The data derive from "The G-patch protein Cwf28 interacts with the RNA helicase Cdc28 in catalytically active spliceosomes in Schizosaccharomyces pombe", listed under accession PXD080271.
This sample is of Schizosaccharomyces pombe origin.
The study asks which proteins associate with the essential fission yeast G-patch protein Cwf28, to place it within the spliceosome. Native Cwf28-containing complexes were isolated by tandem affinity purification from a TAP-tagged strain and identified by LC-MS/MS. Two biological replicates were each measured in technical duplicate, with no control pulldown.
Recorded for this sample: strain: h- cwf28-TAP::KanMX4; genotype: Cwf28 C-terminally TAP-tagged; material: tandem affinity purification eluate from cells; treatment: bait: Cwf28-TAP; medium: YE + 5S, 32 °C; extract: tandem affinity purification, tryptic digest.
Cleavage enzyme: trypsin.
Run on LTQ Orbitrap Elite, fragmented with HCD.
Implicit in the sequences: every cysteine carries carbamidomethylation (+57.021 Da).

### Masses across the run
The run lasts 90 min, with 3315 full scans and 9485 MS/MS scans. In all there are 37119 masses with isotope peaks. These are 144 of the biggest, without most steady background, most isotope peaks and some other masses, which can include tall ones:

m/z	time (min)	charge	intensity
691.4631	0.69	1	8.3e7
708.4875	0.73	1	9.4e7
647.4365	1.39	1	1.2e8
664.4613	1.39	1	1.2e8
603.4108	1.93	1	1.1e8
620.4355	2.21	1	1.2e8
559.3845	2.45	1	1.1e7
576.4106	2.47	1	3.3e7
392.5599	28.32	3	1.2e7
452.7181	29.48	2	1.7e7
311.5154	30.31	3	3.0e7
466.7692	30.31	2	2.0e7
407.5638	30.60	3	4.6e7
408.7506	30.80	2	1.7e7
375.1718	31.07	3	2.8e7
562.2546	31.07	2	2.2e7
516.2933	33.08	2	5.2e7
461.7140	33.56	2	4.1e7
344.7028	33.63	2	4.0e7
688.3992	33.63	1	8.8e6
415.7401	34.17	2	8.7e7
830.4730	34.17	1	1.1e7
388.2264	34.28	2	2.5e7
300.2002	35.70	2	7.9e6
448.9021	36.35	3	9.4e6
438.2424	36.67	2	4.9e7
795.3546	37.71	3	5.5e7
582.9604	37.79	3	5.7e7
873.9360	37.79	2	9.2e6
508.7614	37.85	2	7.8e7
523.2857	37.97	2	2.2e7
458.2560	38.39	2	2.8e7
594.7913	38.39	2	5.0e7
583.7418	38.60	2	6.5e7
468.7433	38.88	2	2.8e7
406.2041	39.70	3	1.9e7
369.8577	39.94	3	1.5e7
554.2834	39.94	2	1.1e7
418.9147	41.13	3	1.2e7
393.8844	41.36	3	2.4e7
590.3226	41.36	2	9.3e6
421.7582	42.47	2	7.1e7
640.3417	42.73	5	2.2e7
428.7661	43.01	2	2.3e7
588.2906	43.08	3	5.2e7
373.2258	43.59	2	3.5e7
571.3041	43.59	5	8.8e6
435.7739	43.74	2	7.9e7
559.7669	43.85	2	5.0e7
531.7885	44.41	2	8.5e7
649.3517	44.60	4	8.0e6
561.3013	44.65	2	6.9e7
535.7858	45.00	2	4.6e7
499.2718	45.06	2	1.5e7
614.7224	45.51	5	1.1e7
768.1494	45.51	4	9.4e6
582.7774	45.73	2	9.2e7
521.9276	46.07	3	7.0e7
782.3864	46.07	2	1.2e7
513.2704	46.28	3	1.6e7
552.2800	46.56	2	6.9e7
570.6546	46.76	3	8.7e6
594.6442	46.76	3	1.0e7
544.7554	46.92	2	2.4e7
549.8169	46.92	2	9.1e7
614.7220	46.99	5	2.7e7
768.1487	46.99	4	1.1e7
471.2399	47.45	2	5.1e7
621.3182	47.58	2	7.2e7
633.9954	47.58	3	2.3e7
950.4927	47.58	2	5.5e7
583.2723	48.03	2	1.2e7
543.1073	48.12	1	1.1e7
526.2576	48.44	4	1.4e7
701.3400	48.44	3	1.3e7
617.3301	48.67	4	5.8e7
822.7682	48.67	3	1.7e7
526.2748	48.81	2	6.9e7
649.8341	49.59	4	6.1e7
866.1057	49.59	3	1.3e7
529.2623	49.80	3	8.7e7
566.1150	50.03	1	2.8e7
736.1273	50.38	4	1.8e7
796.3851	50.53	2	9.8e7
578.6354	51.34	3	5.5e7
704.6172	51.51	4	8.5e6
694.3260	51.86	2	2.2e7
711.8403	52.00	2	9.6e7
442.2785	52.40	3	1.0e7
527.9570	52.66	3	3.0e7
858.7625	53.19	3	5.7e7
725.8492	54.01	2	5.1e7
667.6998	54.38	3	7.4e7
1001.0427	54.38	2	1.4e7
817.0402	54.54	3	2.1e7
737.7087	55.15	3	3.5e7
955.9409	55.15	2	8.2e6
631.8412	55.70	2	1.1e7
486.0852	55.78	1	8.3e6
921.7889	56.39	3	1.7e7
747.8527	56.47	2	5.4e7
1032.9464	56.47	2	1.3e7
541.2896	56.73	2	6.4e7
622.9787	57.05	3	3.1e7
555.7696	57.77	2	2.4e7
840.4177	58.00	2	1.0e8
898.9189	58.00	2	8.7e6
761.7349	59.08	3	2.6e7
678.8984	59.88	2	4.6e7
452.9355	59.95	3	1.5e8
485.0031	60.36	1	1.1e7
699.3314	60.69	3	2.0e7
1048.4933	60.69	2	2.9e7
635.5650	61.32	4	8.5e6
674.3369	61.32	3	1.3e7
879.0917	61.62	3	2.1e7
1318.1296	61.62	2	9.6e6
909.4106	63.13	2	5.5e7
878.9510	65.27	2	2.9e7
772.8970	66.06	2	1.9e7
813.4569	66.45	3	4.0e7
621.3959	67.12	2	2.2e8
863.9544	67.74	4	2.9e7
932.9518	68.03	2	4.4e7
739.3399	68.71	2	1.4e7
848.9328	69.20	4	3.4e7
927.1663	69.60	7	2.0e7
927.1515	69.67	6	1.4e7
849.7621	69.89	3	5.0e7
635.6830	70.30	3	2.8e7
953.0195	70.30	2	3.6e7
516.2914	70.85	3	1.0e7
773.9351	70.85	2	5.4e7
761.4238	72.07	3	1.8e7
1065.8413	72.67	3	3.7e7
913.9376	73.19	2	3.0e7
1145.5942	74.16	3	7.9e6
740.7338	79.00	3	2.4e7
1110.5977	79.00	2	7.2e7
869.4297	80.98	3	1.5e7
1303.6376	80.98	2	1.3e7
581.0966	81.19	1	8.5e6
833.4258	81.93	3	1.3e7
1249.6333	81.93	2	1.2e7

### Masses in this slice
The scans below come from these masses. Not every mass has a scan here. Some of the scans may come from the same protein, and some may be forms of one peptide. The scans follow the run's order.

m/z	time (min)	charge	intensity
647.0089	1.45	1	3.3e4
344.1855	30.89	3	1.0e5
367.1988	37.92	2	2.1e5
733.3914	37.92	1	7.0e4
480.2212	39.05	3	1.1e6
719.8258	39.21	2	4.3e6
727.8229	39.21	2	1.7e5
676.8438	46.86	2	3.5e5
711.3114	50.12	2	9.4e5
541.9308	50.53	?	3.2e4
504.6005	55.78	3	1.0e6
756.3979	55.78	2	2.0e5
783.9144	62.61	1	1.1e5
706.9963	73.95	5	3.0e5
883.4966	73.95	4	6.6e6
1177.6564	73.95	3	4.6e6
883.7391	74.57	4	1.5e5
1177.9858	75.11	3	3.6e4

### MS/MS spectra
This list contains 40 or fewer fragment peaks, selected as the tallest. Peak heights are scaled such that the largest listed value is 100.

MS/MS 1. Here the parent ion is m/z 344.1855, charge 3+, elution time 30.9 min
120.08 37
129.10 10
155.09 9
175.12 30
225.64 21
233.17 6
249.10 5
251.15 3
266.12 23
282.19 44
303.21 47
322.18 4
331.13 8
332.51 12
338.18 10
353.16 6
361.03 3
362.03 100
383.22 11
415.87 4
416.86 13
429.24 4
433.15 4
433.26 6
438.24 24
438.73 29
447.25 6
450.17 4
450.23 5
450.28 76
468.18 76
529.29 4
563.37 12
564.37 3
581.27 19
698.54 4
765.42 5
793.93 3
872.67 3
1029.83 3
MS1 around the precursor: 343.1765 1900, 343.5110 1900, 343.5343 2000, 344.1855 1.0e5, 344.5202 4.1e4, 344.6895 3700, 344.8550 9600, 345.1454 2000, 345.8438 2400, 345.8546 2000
Best hit: HQSDLFKR (99%)
Peak identities:
120.08 37 imm F
129.10 10 ?
155.09 9 ?
175.12 30 y1
225.64 21 y3++
233.17 6 ?
249.10 5 b2-NH3
251.15 3 ?
266.12 23 b2
282.19 44 y4++
303.21 47 y2
322.18 4 ?
331.13 8 QSD internal
332.51 12 ?
338.18 10 precursor-H2O+++
353.16 6 b3
361.03 3 ?
362.03 100 ?
383.22 11 y6++
415.87 4 ?
416.86 13 ?
429.24 4 ?
433.15 4 ?
433.26 6 y3-NH3
438.24 24 y7-H2O++
438.73 29 y7-NH3++
447.25 6 y7++
450.17 4 b4-H2O
450.23 5 ?
450.28 76 y3
468.18 76 b4
529.29 4 ?
563.37 12 y4
564.37 3 ?
581.27 19 b5
698.54 4 ?
765.42 5 y6
793.93 3 ?
872.67 3 ?
1029.83 3 ?

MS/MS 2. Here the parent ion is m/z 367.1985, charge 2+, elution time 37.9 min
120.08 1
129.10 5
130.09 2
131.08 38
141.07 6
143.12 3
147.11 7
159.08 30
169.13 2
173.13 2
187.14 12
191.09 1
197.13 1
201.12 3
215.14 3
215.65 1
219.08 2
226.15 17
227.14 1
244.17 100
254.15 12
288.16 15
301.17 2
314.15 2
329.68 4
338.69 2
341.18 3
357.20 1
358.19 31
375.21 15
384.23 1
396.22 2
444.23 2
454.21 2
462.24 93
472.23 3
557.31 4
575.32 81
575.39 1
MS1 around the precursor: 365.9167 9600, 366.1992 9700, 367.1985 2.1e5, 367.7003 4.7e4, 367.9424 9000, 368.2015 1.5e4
Best hit: GTISMPK (99%)
Peak identities:
120.08 1 ?
129.10 5 y1-H2O
130.09 2 y1-NH3
131.08 38 a2
141.07 6 b2-H2O
143.12 3 ?
147.11 7 y1
159.08 30 b2
169.13 2 ?
173.13 2 IS-CO internal
187.14 12 TI-CO internal
191.09 1 SM-CO internal
197.13 1 TI-H2O internal
201.12 3 IS internal
215.14 3 TI internal
215.65 1 ?
219.08 2 SM internal
226.15 17 y2-H2O
227.14 1 y2-NH3
244.17 100 y2
254.15 12 b3-H2O
288.16 15 y5++
301.17 2 ?
314.15 2 ?
329.68 4 y6-H2O++
338.69 2 y6++
341.18 3 b4-H2O
357.20 1 y3-H2O
358.19 31 precursor-H2O++
375.21 15 y3
384.23 1 ?
396.22 2 ?
444.23 2 y4-H2O
454.21 2 ?
462.24 93 y4
472.23 3 b5-H2O
557.31 4 y5-H2O
575.32 81 y5
575.39 1 ?

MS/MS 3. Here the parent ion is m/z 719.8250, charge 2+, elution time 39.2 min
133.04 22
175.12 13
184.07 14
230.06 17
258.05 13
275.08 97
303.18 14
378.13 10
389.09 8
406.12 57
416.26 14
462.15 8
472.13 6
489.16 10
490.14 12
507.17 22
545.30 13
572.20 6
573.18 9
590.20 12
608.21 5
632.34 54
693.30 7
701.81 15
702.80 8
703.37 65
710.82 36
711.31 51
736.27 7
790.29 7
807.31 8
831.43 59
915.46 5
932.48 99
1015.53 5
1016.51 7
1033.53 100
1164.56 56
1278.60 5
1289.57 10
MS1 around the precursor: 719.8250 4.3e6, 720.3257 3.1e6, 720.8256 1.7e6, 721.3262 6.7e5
Best hit: CNMTTQASELQR (99%)
Peak identities:
133.04 22 a1
175.12 13 y1
184.07 14 ?
230.06 17 ?
258.05 13 b2-NH3
275.08 97 b2
303.18 14 y2
378.13 10 a3
389.09 8 b3-NH3
406.12 57 b3
416.26 14 y3
462.15 8 ?
472.13 6 ?
489.16 10 b4-H2O
490.14 12 b4-NH3
507.17 22 b4
545.30 13 y4
572.20 6 ?
573.18 9 ?
590.20 12 b5-H2O
608.21 5 b5
632.34 54 y5
693.30 7 ?
701.81 15 ?
702.80 8 ?
703.37 65 y6
710.82 36 precursor-H2O++
711.31 51 precursor-NH3++
736.27 7 b6
790.29 7 b7-NH3
807.31 8 b7
831.43 59 y7
915.46 5 y8-NH3
932.48 99 y8
1015.53 5 ?
1016.51 7 y9-NH3
1033.53 100 y9
1164.56 56 y10
1278.60 5 y11
1289.57 10 ?

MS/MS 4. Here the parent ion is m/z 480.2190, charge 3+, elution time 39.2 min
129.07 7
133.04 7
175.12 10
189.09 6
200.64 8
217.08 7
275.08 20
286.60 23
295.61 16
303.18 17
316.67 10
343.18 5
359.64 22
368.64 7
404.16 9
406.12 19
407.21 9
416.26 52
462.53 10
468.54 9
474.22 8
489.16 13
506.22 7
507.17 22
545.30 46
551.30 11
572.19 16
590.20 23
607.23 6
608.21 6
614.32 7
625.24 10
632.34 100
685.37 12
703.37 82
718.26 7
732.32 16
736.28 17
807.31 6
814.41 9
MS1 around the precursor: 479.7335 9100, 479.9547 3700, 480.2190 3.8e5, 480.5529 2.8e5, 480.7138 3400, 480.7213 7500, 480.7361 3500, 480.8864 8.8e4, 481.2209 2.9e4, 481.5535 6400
The same neutral mass as scan 3, in a different charge state and at about the same time. Shared peaks include that scan's b6, b7, y1, y2, y3, y4, y5 and y6.
Best hit: CNMTTQASELQR (99%)
Peak identities:
129.07 7 ?
133.04 7 a1
175.12 10 y1
189.09 6 SE-CO internal
200.64 8 ?
217.08 7 SE internal
275.08 20 b2
286.60 23 ?
295.61 16 ?
303.18 17 y2
316.67 10 y5++
343.18 5 y6-H2O++
359.64 22 ?
368.64 7 ?
404.16 9 ?
406.12 19 b3
407.21 9 y7-H2O++
416.26 52 y3
462.53 10 ?
468.54 9 ?
474.22 8 precursor-H2O+++
489.16 13 b4-H2O
506.22 7 ?
507.17 22 b4
545.30 46 y4
551.30 11 ?
572.19 16 ?
590.20 23 b5-H2O
607.23 6 ?
608.21 6 b5
614.32 7 y5-H2O
625.24 10 ?
632.34 100 y5
685.37 12 y6-H2O
703.37 82 y6
718.26 7 b6-H2O
732.32 16 ?
736.28 17 b6
807.31 6 b7
814.41 9 y7-NH3

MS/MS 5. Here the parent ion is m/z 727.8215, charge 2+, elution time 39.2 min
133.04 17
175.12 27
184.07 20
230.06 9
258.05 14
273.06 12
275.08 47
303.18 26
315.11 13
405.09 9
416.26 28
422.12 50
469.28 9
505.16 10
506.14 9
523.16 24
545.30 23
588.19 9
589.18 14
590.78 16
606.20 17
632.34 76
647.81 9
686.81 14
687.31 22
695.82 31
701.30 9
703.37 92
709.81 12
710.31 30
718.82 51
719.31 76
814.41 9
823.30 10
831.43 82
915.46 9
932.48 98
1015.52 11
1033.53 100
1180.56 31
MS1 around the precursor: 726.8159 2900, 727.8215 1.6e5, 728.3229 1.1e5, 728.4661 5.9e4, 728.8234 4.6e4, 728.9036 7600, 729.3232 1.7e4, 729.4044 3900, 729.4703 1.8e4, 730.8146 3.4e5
Compared with scan 3, this peptide measures about 15.99 Da heavier. The peaks in common include scan 3's y2, y3, y4, y5, y6, y7, y8 and y9. Shifted by that mass: scan 3's b3 to 422.12, b4 to 523.16, b7 to 823.30, y10 to 1180.56.
Best hit: CNM[+15.9949]TTQASELQR (99%)
Peak identities:
133.04 17 a1
175.12 27 y1
184.07 20 ?
230.06 9 ?
258.05 14 b2-NH3
273.06 12 ?
275.08 47 b2
303.18 26 y2
315.11 13 ?
405.09 9 b3-NH3
416.26 28 y3
422.12 50 b3
469.28 9 ?
505.16 10 b4-H2O
506.14 9 b4-NH3
523.16 24 b4
545.30 23 y4
588.19 9 ?
589.18 14 ?
590.78 16 y10++
606.20 17 b5-H2O
632.34 76 y5
647.81 9 y11++
686.81 14 ?
687.31 22 ?
695.82 31 precursor-CH4SO++
701.30 9 ?
703.37 92 y6
709.81 12 ?
710.31 30 ?
718.82 51 precursor-H2O++
719.31 76 precursor-NH3++
814.41 9 y7-NH3
823.30 10 b7
831.43 82 y7
915.46 9 y8-NH3
932.48 98 y8
1015.52 11 y9-H2O
1033.53 100 y9
1180.56 31 y10

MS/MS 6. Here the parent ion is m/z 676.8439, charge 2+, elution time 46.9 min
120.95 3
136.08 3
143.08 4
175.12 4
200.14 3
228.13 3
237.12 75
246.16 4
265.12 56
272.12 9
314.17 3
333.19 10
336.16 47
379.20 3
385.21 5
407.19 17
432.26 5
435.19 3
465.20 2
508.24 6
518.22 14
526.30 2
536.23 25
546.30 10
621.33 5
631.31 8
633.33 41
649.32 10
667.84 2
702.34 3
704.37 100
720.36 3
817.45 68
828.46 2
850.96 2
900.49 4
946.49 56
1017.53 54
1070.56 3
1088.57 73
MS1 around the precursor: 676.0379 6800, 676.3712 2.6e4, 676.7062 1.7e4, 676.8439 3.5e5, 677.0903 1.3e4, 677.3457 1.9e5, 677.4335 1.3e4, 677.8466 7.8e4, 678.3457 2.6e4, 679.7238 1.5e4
Best hit: TYAAEIASNVSAR (99%)
Peak identities:
120.95 3 ?
136.08 3 imm Y
143.08 4 AA internal
175.12 4 y1
200.14 3 ?
228.13 3 ?
237.12 75 a2
246.16 4 y2
265.12 56 b2
272.12 9 AAE internal
314.17 3 AEI internal
333.19 10 y3
336.16 47 b3
379.20 3 a4
385.21 5 AAEI internal
407.19 17 b4
432.26 5 y4
435.19 3 YAAE internal
465.20 2 ?
508.24 6 a5
518.22 14 b5-H2O
526.30 2 ?
536.23 25 b5
546.30 10 y5
621.33 5 a6
631.31 8 b6-H2O
633.33 41 y6
649.32 10 b6
667.84 2 precursor-H2O++
702.34 3 ?
704.37 100 y7
720.36 3 b7
817.45 68 y8
828.46 2 ?
850.96 2 ?
900.49 4 ?
946.49 56 y9
1017.53 54 y10
1070.56 3 y11-H2O
1088.57 73 y11

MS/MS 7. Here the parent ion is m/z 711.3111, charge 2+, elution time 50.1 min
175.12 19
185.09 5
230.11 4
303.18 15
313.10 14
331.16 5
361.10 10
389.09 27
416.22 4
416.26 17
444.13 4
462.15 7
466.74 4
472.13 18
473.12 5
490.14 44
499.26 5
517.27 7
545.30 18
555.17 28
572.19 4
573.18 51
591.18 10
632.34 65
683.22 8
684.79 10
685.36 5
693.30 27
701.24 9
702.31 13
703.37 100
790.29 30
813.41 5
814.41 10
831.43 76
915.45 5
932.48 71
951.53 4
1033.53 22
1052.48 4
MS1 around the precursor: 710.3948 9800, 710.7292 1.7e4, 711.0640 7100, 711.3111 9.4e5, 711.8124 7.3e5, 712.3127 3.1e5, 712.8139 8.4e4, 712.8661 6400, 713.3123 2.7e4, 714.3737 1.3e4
Against scan 4, this peptide measures about 17.03 Da lighter. Recurring here: scan 4's y1, y2, y3, y4, y5 and y6. Shifted by that mass: scan 4's b3 to 389.09, b4 to 490.14, b5 to 591.18, b7 to 790.29.
Best hit: CN[-17.0265]MTTQASELQR (70%)
Peak identities:
175.12 19 y1
185.09 5 ?
230.11 4 TQ internal
303.18 15 y2
313.10 14 ?
331.16 5 TTQ internal
361.10 10 a3
389.09 27 b3
416.22 4 y7++
416.26 17 y3
444.13 4 ?
462.15 7 a4
466.74 4 y8++
472.13 18 b4-H2O
473.12 5 b4-NH3
490.14 44 b4
499.26 5 ?
517.27 7 y9++
545.30 18 y4
555.17 28 ?
572.19 4 ?
573.18 51 b5-H2O
591.18 10 b5
632.34 65 y5
683.22 8 ?
684.79 10 ?
685.36 5 y6-H2O
693.30 27 ?
701.24 9 b6-H2O
702.31 13 precursor-H2O++
703.37 100 y6
790.29 30 b7
813.41 5 y7-H2O
814.41 10 y7-NH3
831.43 76 y7
915.45 5 y8-NH3
932.48 71 y8
951.53 4 ?
1033.53 22 y9
1052.48 4 ?

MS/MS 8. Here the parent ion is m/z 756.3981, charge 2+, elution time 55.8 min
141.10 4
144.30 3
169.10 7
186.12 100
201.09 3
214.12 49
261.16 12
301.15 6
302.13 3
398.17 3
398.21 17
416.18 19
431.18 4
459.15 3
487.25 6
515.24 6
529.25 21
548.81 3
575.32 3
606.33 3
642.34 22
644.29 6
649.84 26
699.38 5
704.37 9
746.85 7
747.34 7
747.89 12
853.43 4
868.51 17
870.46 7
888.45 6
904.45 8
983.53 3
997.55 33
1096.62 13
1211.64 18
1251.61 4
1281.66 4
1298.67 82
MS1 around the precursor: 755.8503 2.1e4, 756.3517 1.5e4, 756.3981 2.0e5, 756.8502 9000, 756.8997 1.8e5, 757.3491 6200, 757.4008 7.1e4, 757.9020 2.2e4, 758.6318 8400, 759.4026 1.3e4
Best hit: NVSDVELLLMHNK (99%)
Peak identities:
141.10 4 ?
144.30 3 ?
169.10 7 ?
186.12 100 a2
201.09 3 ?
214.12 49 b2
261.16 12 y2
301.15 6 b3
302.13 3 VSD internal
398.17 3 b4-H2O
398.21 17 y3
416.18 19 b4
431.18 4 SDVE internal
459.15 3 ?
487.25 6 a5
515.24 6 b5
529.25 21 y4
548.81 3 y9++
575.32 3 ?
606.33 3 y10++
642.34 22 y5
644.29 6 b6
649.84 26 y11++
699.38 5 y12++
704.37 9 ?
746.85 7 ?
747.34 7 ?
747.89 12 precursor-NH3++
853.43 4 b8-NH3
868.51 17 y7
870.46 7 b8
888.45 6 ?
904.45 8 ?
983.53 3 b9
997.55 33 y8
1096.62 13 y9
1211.64 18 y10
1251.61 4 ?
1281.66 4 ?
1298.67 82 y11

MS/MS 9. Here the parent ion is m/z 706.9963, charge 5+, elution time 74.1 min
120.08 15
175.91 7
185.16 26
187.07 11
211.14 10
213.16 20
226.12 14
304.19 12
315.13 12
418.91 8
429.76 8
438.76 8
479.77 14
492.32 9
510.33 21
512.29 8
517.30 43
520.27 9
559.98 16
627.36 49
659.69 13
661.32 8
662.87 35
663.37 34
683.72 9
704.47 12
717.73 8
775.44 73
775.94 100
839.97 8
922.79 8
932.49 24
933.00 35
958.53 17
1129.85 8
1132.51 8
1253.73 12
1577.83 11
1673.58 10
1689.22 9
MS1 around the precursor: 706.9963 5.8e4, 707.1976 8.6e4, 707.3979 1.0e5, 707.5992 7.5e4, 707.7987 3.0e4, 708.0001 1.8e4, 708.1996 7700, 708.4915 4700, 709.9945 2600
Best hit: VIPILSVPVSTFETALGEQPQAPVVPNVKPFEK (90%)
Peak identities:
120.08 15 imm F
175.91 7 ?
185.16 26 a2
187.07 11 GE internal
211.14 10 IP internal
213.16 20 b2
226.12 14 ?
304.19 12 ?
315.13 12 ?
418.91 8 ?
429.76 8 ?
438.76 8 ?
479.77 14 y8++
492.32 9 ?
510.33 21 PILSV internal
512.29 8 ?
517.30 43 y14+++
520.27 9 y4
559.98 16 y15+++
627.36 49 y11++
659.69 13 y18+++
661.32 8 PVSTFE internal
662.87 35 y12++
663.37 34 ?
683.72 9 ?
704.47 12 b7-H2O
717.73 8 ?
775.44 73 y14++
775.94 100 y14++ isotope
839.97 8 ?
922.79 8 ?
932.49 24 y17++
933.00 35 ?
958.53 17 y8
1129.85 8 ?
1132.51 8 ?
1253.73 12 b12
1577.83 11 ?
1673.58 10 ?
1689.22 9 ?

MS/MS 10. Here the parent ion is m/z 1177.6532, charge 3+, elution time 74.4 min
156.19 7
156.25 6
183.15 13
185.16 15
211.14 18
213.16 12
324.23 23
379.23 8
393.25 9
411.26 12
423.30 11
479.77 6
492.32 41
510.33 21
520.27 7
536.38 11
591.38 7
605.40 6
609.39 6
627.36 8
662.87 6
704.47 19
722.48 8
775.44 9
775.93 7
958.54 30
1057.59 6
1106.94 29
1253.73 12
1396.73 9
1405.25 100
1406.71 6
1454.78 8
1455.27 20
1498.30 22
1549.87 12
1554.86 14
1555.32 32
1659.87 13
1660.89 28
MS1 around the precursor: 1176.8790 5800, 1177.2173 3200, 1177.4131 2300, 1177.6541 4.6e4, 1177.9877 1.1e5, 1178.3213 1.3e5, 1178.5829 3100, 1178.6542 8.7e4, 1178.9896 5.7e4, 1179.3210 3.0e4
Same neutral mass as scan 9, at another charge and at about the same time. Shared peaks include that scan's b2, b12, y4, y8, y8++, y11++ and y14++.
Best hit: VIPILSVPVSTFETALGEQPQAPVVPNVKPFEK (90%)
Peak identities:
156.19 7 ?
156.25 6 ?
183.15 13 IP-CO internal
185.16 15 a2
211.14 18 IP internal
213.16 12 b2
324.23 23 IPI internal
379.23 8 ?
393.25 9 PVVP internal
411.26 12 PILS internal
423.30 11 b4
479.77 6 y8++
492.32 41 ?
510.33 21 PILSV internal
520.27 7 y4
536.38 11 b5
591.38 7 ?
605.40 6 b6-H2O
609.39 6 ?
627.36 8 y11++
662.87 6 ?
704.47 19 b7-H2O
722.48 8 b7
775.44 9 y14++
775.93 7 ?
958.54 30 y8
1057.59 6 y9
1106.94 29 y31+++
1253.73 12 b12
1396.73 9 y26-NH3++
1405.25 100 y26++
1406.71 6 ?
1454.78 8 y27++
1455.27 20 y27++ isotope
1498.30 22 y28++
1549.87 12 y14
1554.86 14 b15
1555.32 32 ?
1659.87 13 ?
1660.89 28 y15-NH3

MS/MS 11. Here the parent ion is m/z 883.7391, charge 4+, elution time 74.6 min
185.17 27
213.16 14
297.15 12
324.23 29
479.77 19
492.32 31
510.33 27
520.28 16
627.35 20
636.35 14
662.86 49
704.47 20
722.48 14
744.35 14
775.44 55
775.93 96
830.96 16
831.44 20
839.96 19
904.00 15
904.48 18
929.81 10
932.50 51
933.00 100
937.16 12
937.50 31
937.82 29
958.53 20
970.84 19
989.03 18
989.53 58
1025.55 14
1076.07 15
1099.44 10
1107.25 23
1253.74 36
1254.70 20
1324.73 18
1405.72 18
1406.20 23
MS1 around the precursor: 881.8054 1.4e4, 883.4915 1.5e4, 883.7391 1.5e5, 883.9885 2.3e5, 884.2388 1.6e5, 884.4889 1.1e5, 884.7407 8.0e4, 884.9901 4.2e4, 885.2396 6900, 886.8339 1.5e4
Against scan 9, the neutral mass is about 0.98 Da heavier. Shared peaks include scan 9's b2, b12, y4, y8, y8++ and y14++. Moved by the same mass, divided by the ion's charge: that scan's y17++ to 933.00.
Best hit: VIPILSVPVSTFETALGEQ[+0.9840]PQAPVVPNVKPFEK (55%); VIPILSVPVSTFETALGEQPQ[+0.9840]APVVPNVKPFEK (30%)
Peak identities (first sequence):
185.17 27 a2
213.16 14 b2
297.15 12 PQA internal
324.23 29 IPI internal
479.77 19 y8++
492.32 31 ?
510.33 27 PILSV internal
520.28 16 y4
627.35 20 ?
636.35 14 ?
662.86 49 ?
704.47 20 b7-H2O
722.48 14 b7
744.35 14 ?
775.44 55 y14++
775.93 96 y14++ isotope
830.96 16 y15-H2O++
831.44 20 y15-NH3++
839.96 19 y15++
904.00 15 ?
904.48 18 y16++
929.81 10 ?
932.50 51 ?
933.00 100 y17++
937.16 12 ?
937.50 31 y26+++
937.82 29 ?
958.53 20 y8
970.84 19 ?
989.03 18 ?
989.53 58 y18++
1025.55 14 ?
1076.07 15 ?
1099.44 10 ?
1107.25 23 y31+++
1253.74 36 b12
1254.70 20 ?
1324.73 18 ?
1405.72 18 y26++
1406.20 23 ?

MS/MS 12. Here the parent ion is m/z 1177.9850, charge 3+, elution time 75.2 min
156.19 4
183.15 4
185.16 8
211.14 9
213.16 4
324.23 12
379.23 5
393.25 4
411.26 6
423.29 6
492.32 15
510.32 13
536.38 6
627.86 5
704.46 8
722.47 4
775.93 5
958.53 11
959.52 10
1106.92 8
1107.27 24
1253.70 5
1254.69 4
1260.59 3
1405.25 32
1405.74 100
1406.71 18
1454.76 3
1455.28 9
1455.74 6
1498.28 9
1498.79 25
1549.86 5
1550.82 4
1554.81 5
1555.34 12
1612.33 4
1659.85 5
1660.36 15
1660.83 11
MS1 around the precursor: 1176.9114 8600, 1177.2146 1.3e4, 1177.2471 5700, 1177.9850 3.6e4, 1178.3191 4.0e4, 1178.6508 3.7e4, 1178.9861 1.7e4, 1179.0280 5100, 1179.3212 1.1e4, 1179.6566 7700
Compared with scan 9, this peptide measures about 0.99 Da heavier. The peaks in common include scan 9's b2. Moved by the same mass, divided by the ion's charge: scan 9's y8 to 959.52, y11++ to 627.86, y14++ to 775.93.
Best hit: VIPILSVPVSTFETALGEQPQAPVVPN[+0.9840]VKPFEK (50%); VIPILSVPVSTFETALGEQPQ[+0.9840]APVVPNVKPFEK (10%); VIPILSVPVSTFETALGEQ[+0.9840]PQAPVVPNVKPFEK (10%)
Peak identities (first sequence):
156.19 4 ?
183.15 4 IP-CO internal
185.16 8 a2
211.14 9 IP internal
213.16 4 b2
324.23 12 IPI internal
379.23 5 ?
393.25 4 PVVP internal
411.26 6 PILS internal
423.29 6 b4
492.32 15 ?
510.32 13 PILSV internal
536.38 6 b5
627.86 5 y11++
704.46 8 ?
722.47 4 b7
775.93 5 y14++
958.53 11 ?
959.52 10 y8
1106.92 8 ?
1107.27 24 ?
1253.70 5 ?
1254.69 4 y11
1260.59 3 ?
1405.25 32 ?
1405.74 100 y26++
1406.71 18 ?
1454.76 3 ?
1455.28 9 y27++
1455.74 6 ?
1498.28 9 ?
1498.79 25 y28++
1549.86 5 ?
1550.82 4 ?
1554.81 5 ?
1555.34 12 b30++
1612.33 4 ?
1659.85 5 ?
1660.36 15 y31++
1660.83 11 ?

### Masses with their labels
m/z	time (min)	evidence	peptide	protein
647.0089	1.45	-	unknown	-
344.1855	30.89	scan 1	HQSDLFKR	rpl3201
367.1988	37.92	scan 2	GTISMPK	rpl3201 (or a close relative)
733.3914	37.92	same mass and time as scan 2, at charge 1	GTISMPK	rpl3201 (or a close relative)
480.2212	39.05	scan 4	CNMTTQASELQR	elp1
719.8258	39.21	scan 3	CNMTTQASELQR	elp1
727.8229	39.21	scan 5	CNM[+15.9949]TTQASELQR	elp1
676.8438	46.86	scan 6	TYAAEIASNVSAR	rpl3201
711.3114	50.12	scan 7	CN[-17.0265]MTTQASELQR (uncertain)	elp1, if the peptide is right
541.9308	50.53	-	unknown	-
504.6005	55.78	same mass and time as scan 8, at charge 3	NVSDVELLLMHNK	rpl3201 (or a close relative)
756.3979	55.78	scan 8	NVSDVELLLMHNK	rpl3201 (or a close relative)
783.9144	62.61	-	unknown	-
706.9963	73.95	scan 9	VIPILSVPVSTFETALGEQPQAPVVPNVKPFEK	elp1
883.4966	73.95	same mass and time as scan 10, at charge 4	VIPILSVPVSTFETALGEQPQAPVVPNVKPFEK	elp1
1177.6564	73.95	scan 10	VIPILSVPVSTFETALGEQPQAPVVPNVKPFEK	elp1
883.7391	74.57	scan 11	VIPILSVPVSTFETALGEQ[+0.9840]PQAPVVPNVKPFEK (site uncertain)	elp1
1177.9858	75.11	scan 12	VIPILSVPVSTFETALGEQPQAPVVPN[+0.9840]VKPFEK (uncertain)	elp1, if the peptide is right

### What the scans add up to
- Scans 1, 2, 6 and 8: 4 peptides of Large ribosomal subunit protein eL32B (rpl3201, O42935). These scans cover residues 17-24, 45-51 and 75-100 of its 127 residues. 2 of the peptides could also come from a close relative.
- Scans 3, 4, 5, 9, 10 and 11: 2 peptides of Elongator complex protein 1 (elp1, O59704). These scans cover residues 1192-1203 and 1216-1248 of its 1253 residues. Scans 7 and 12 may belong here too.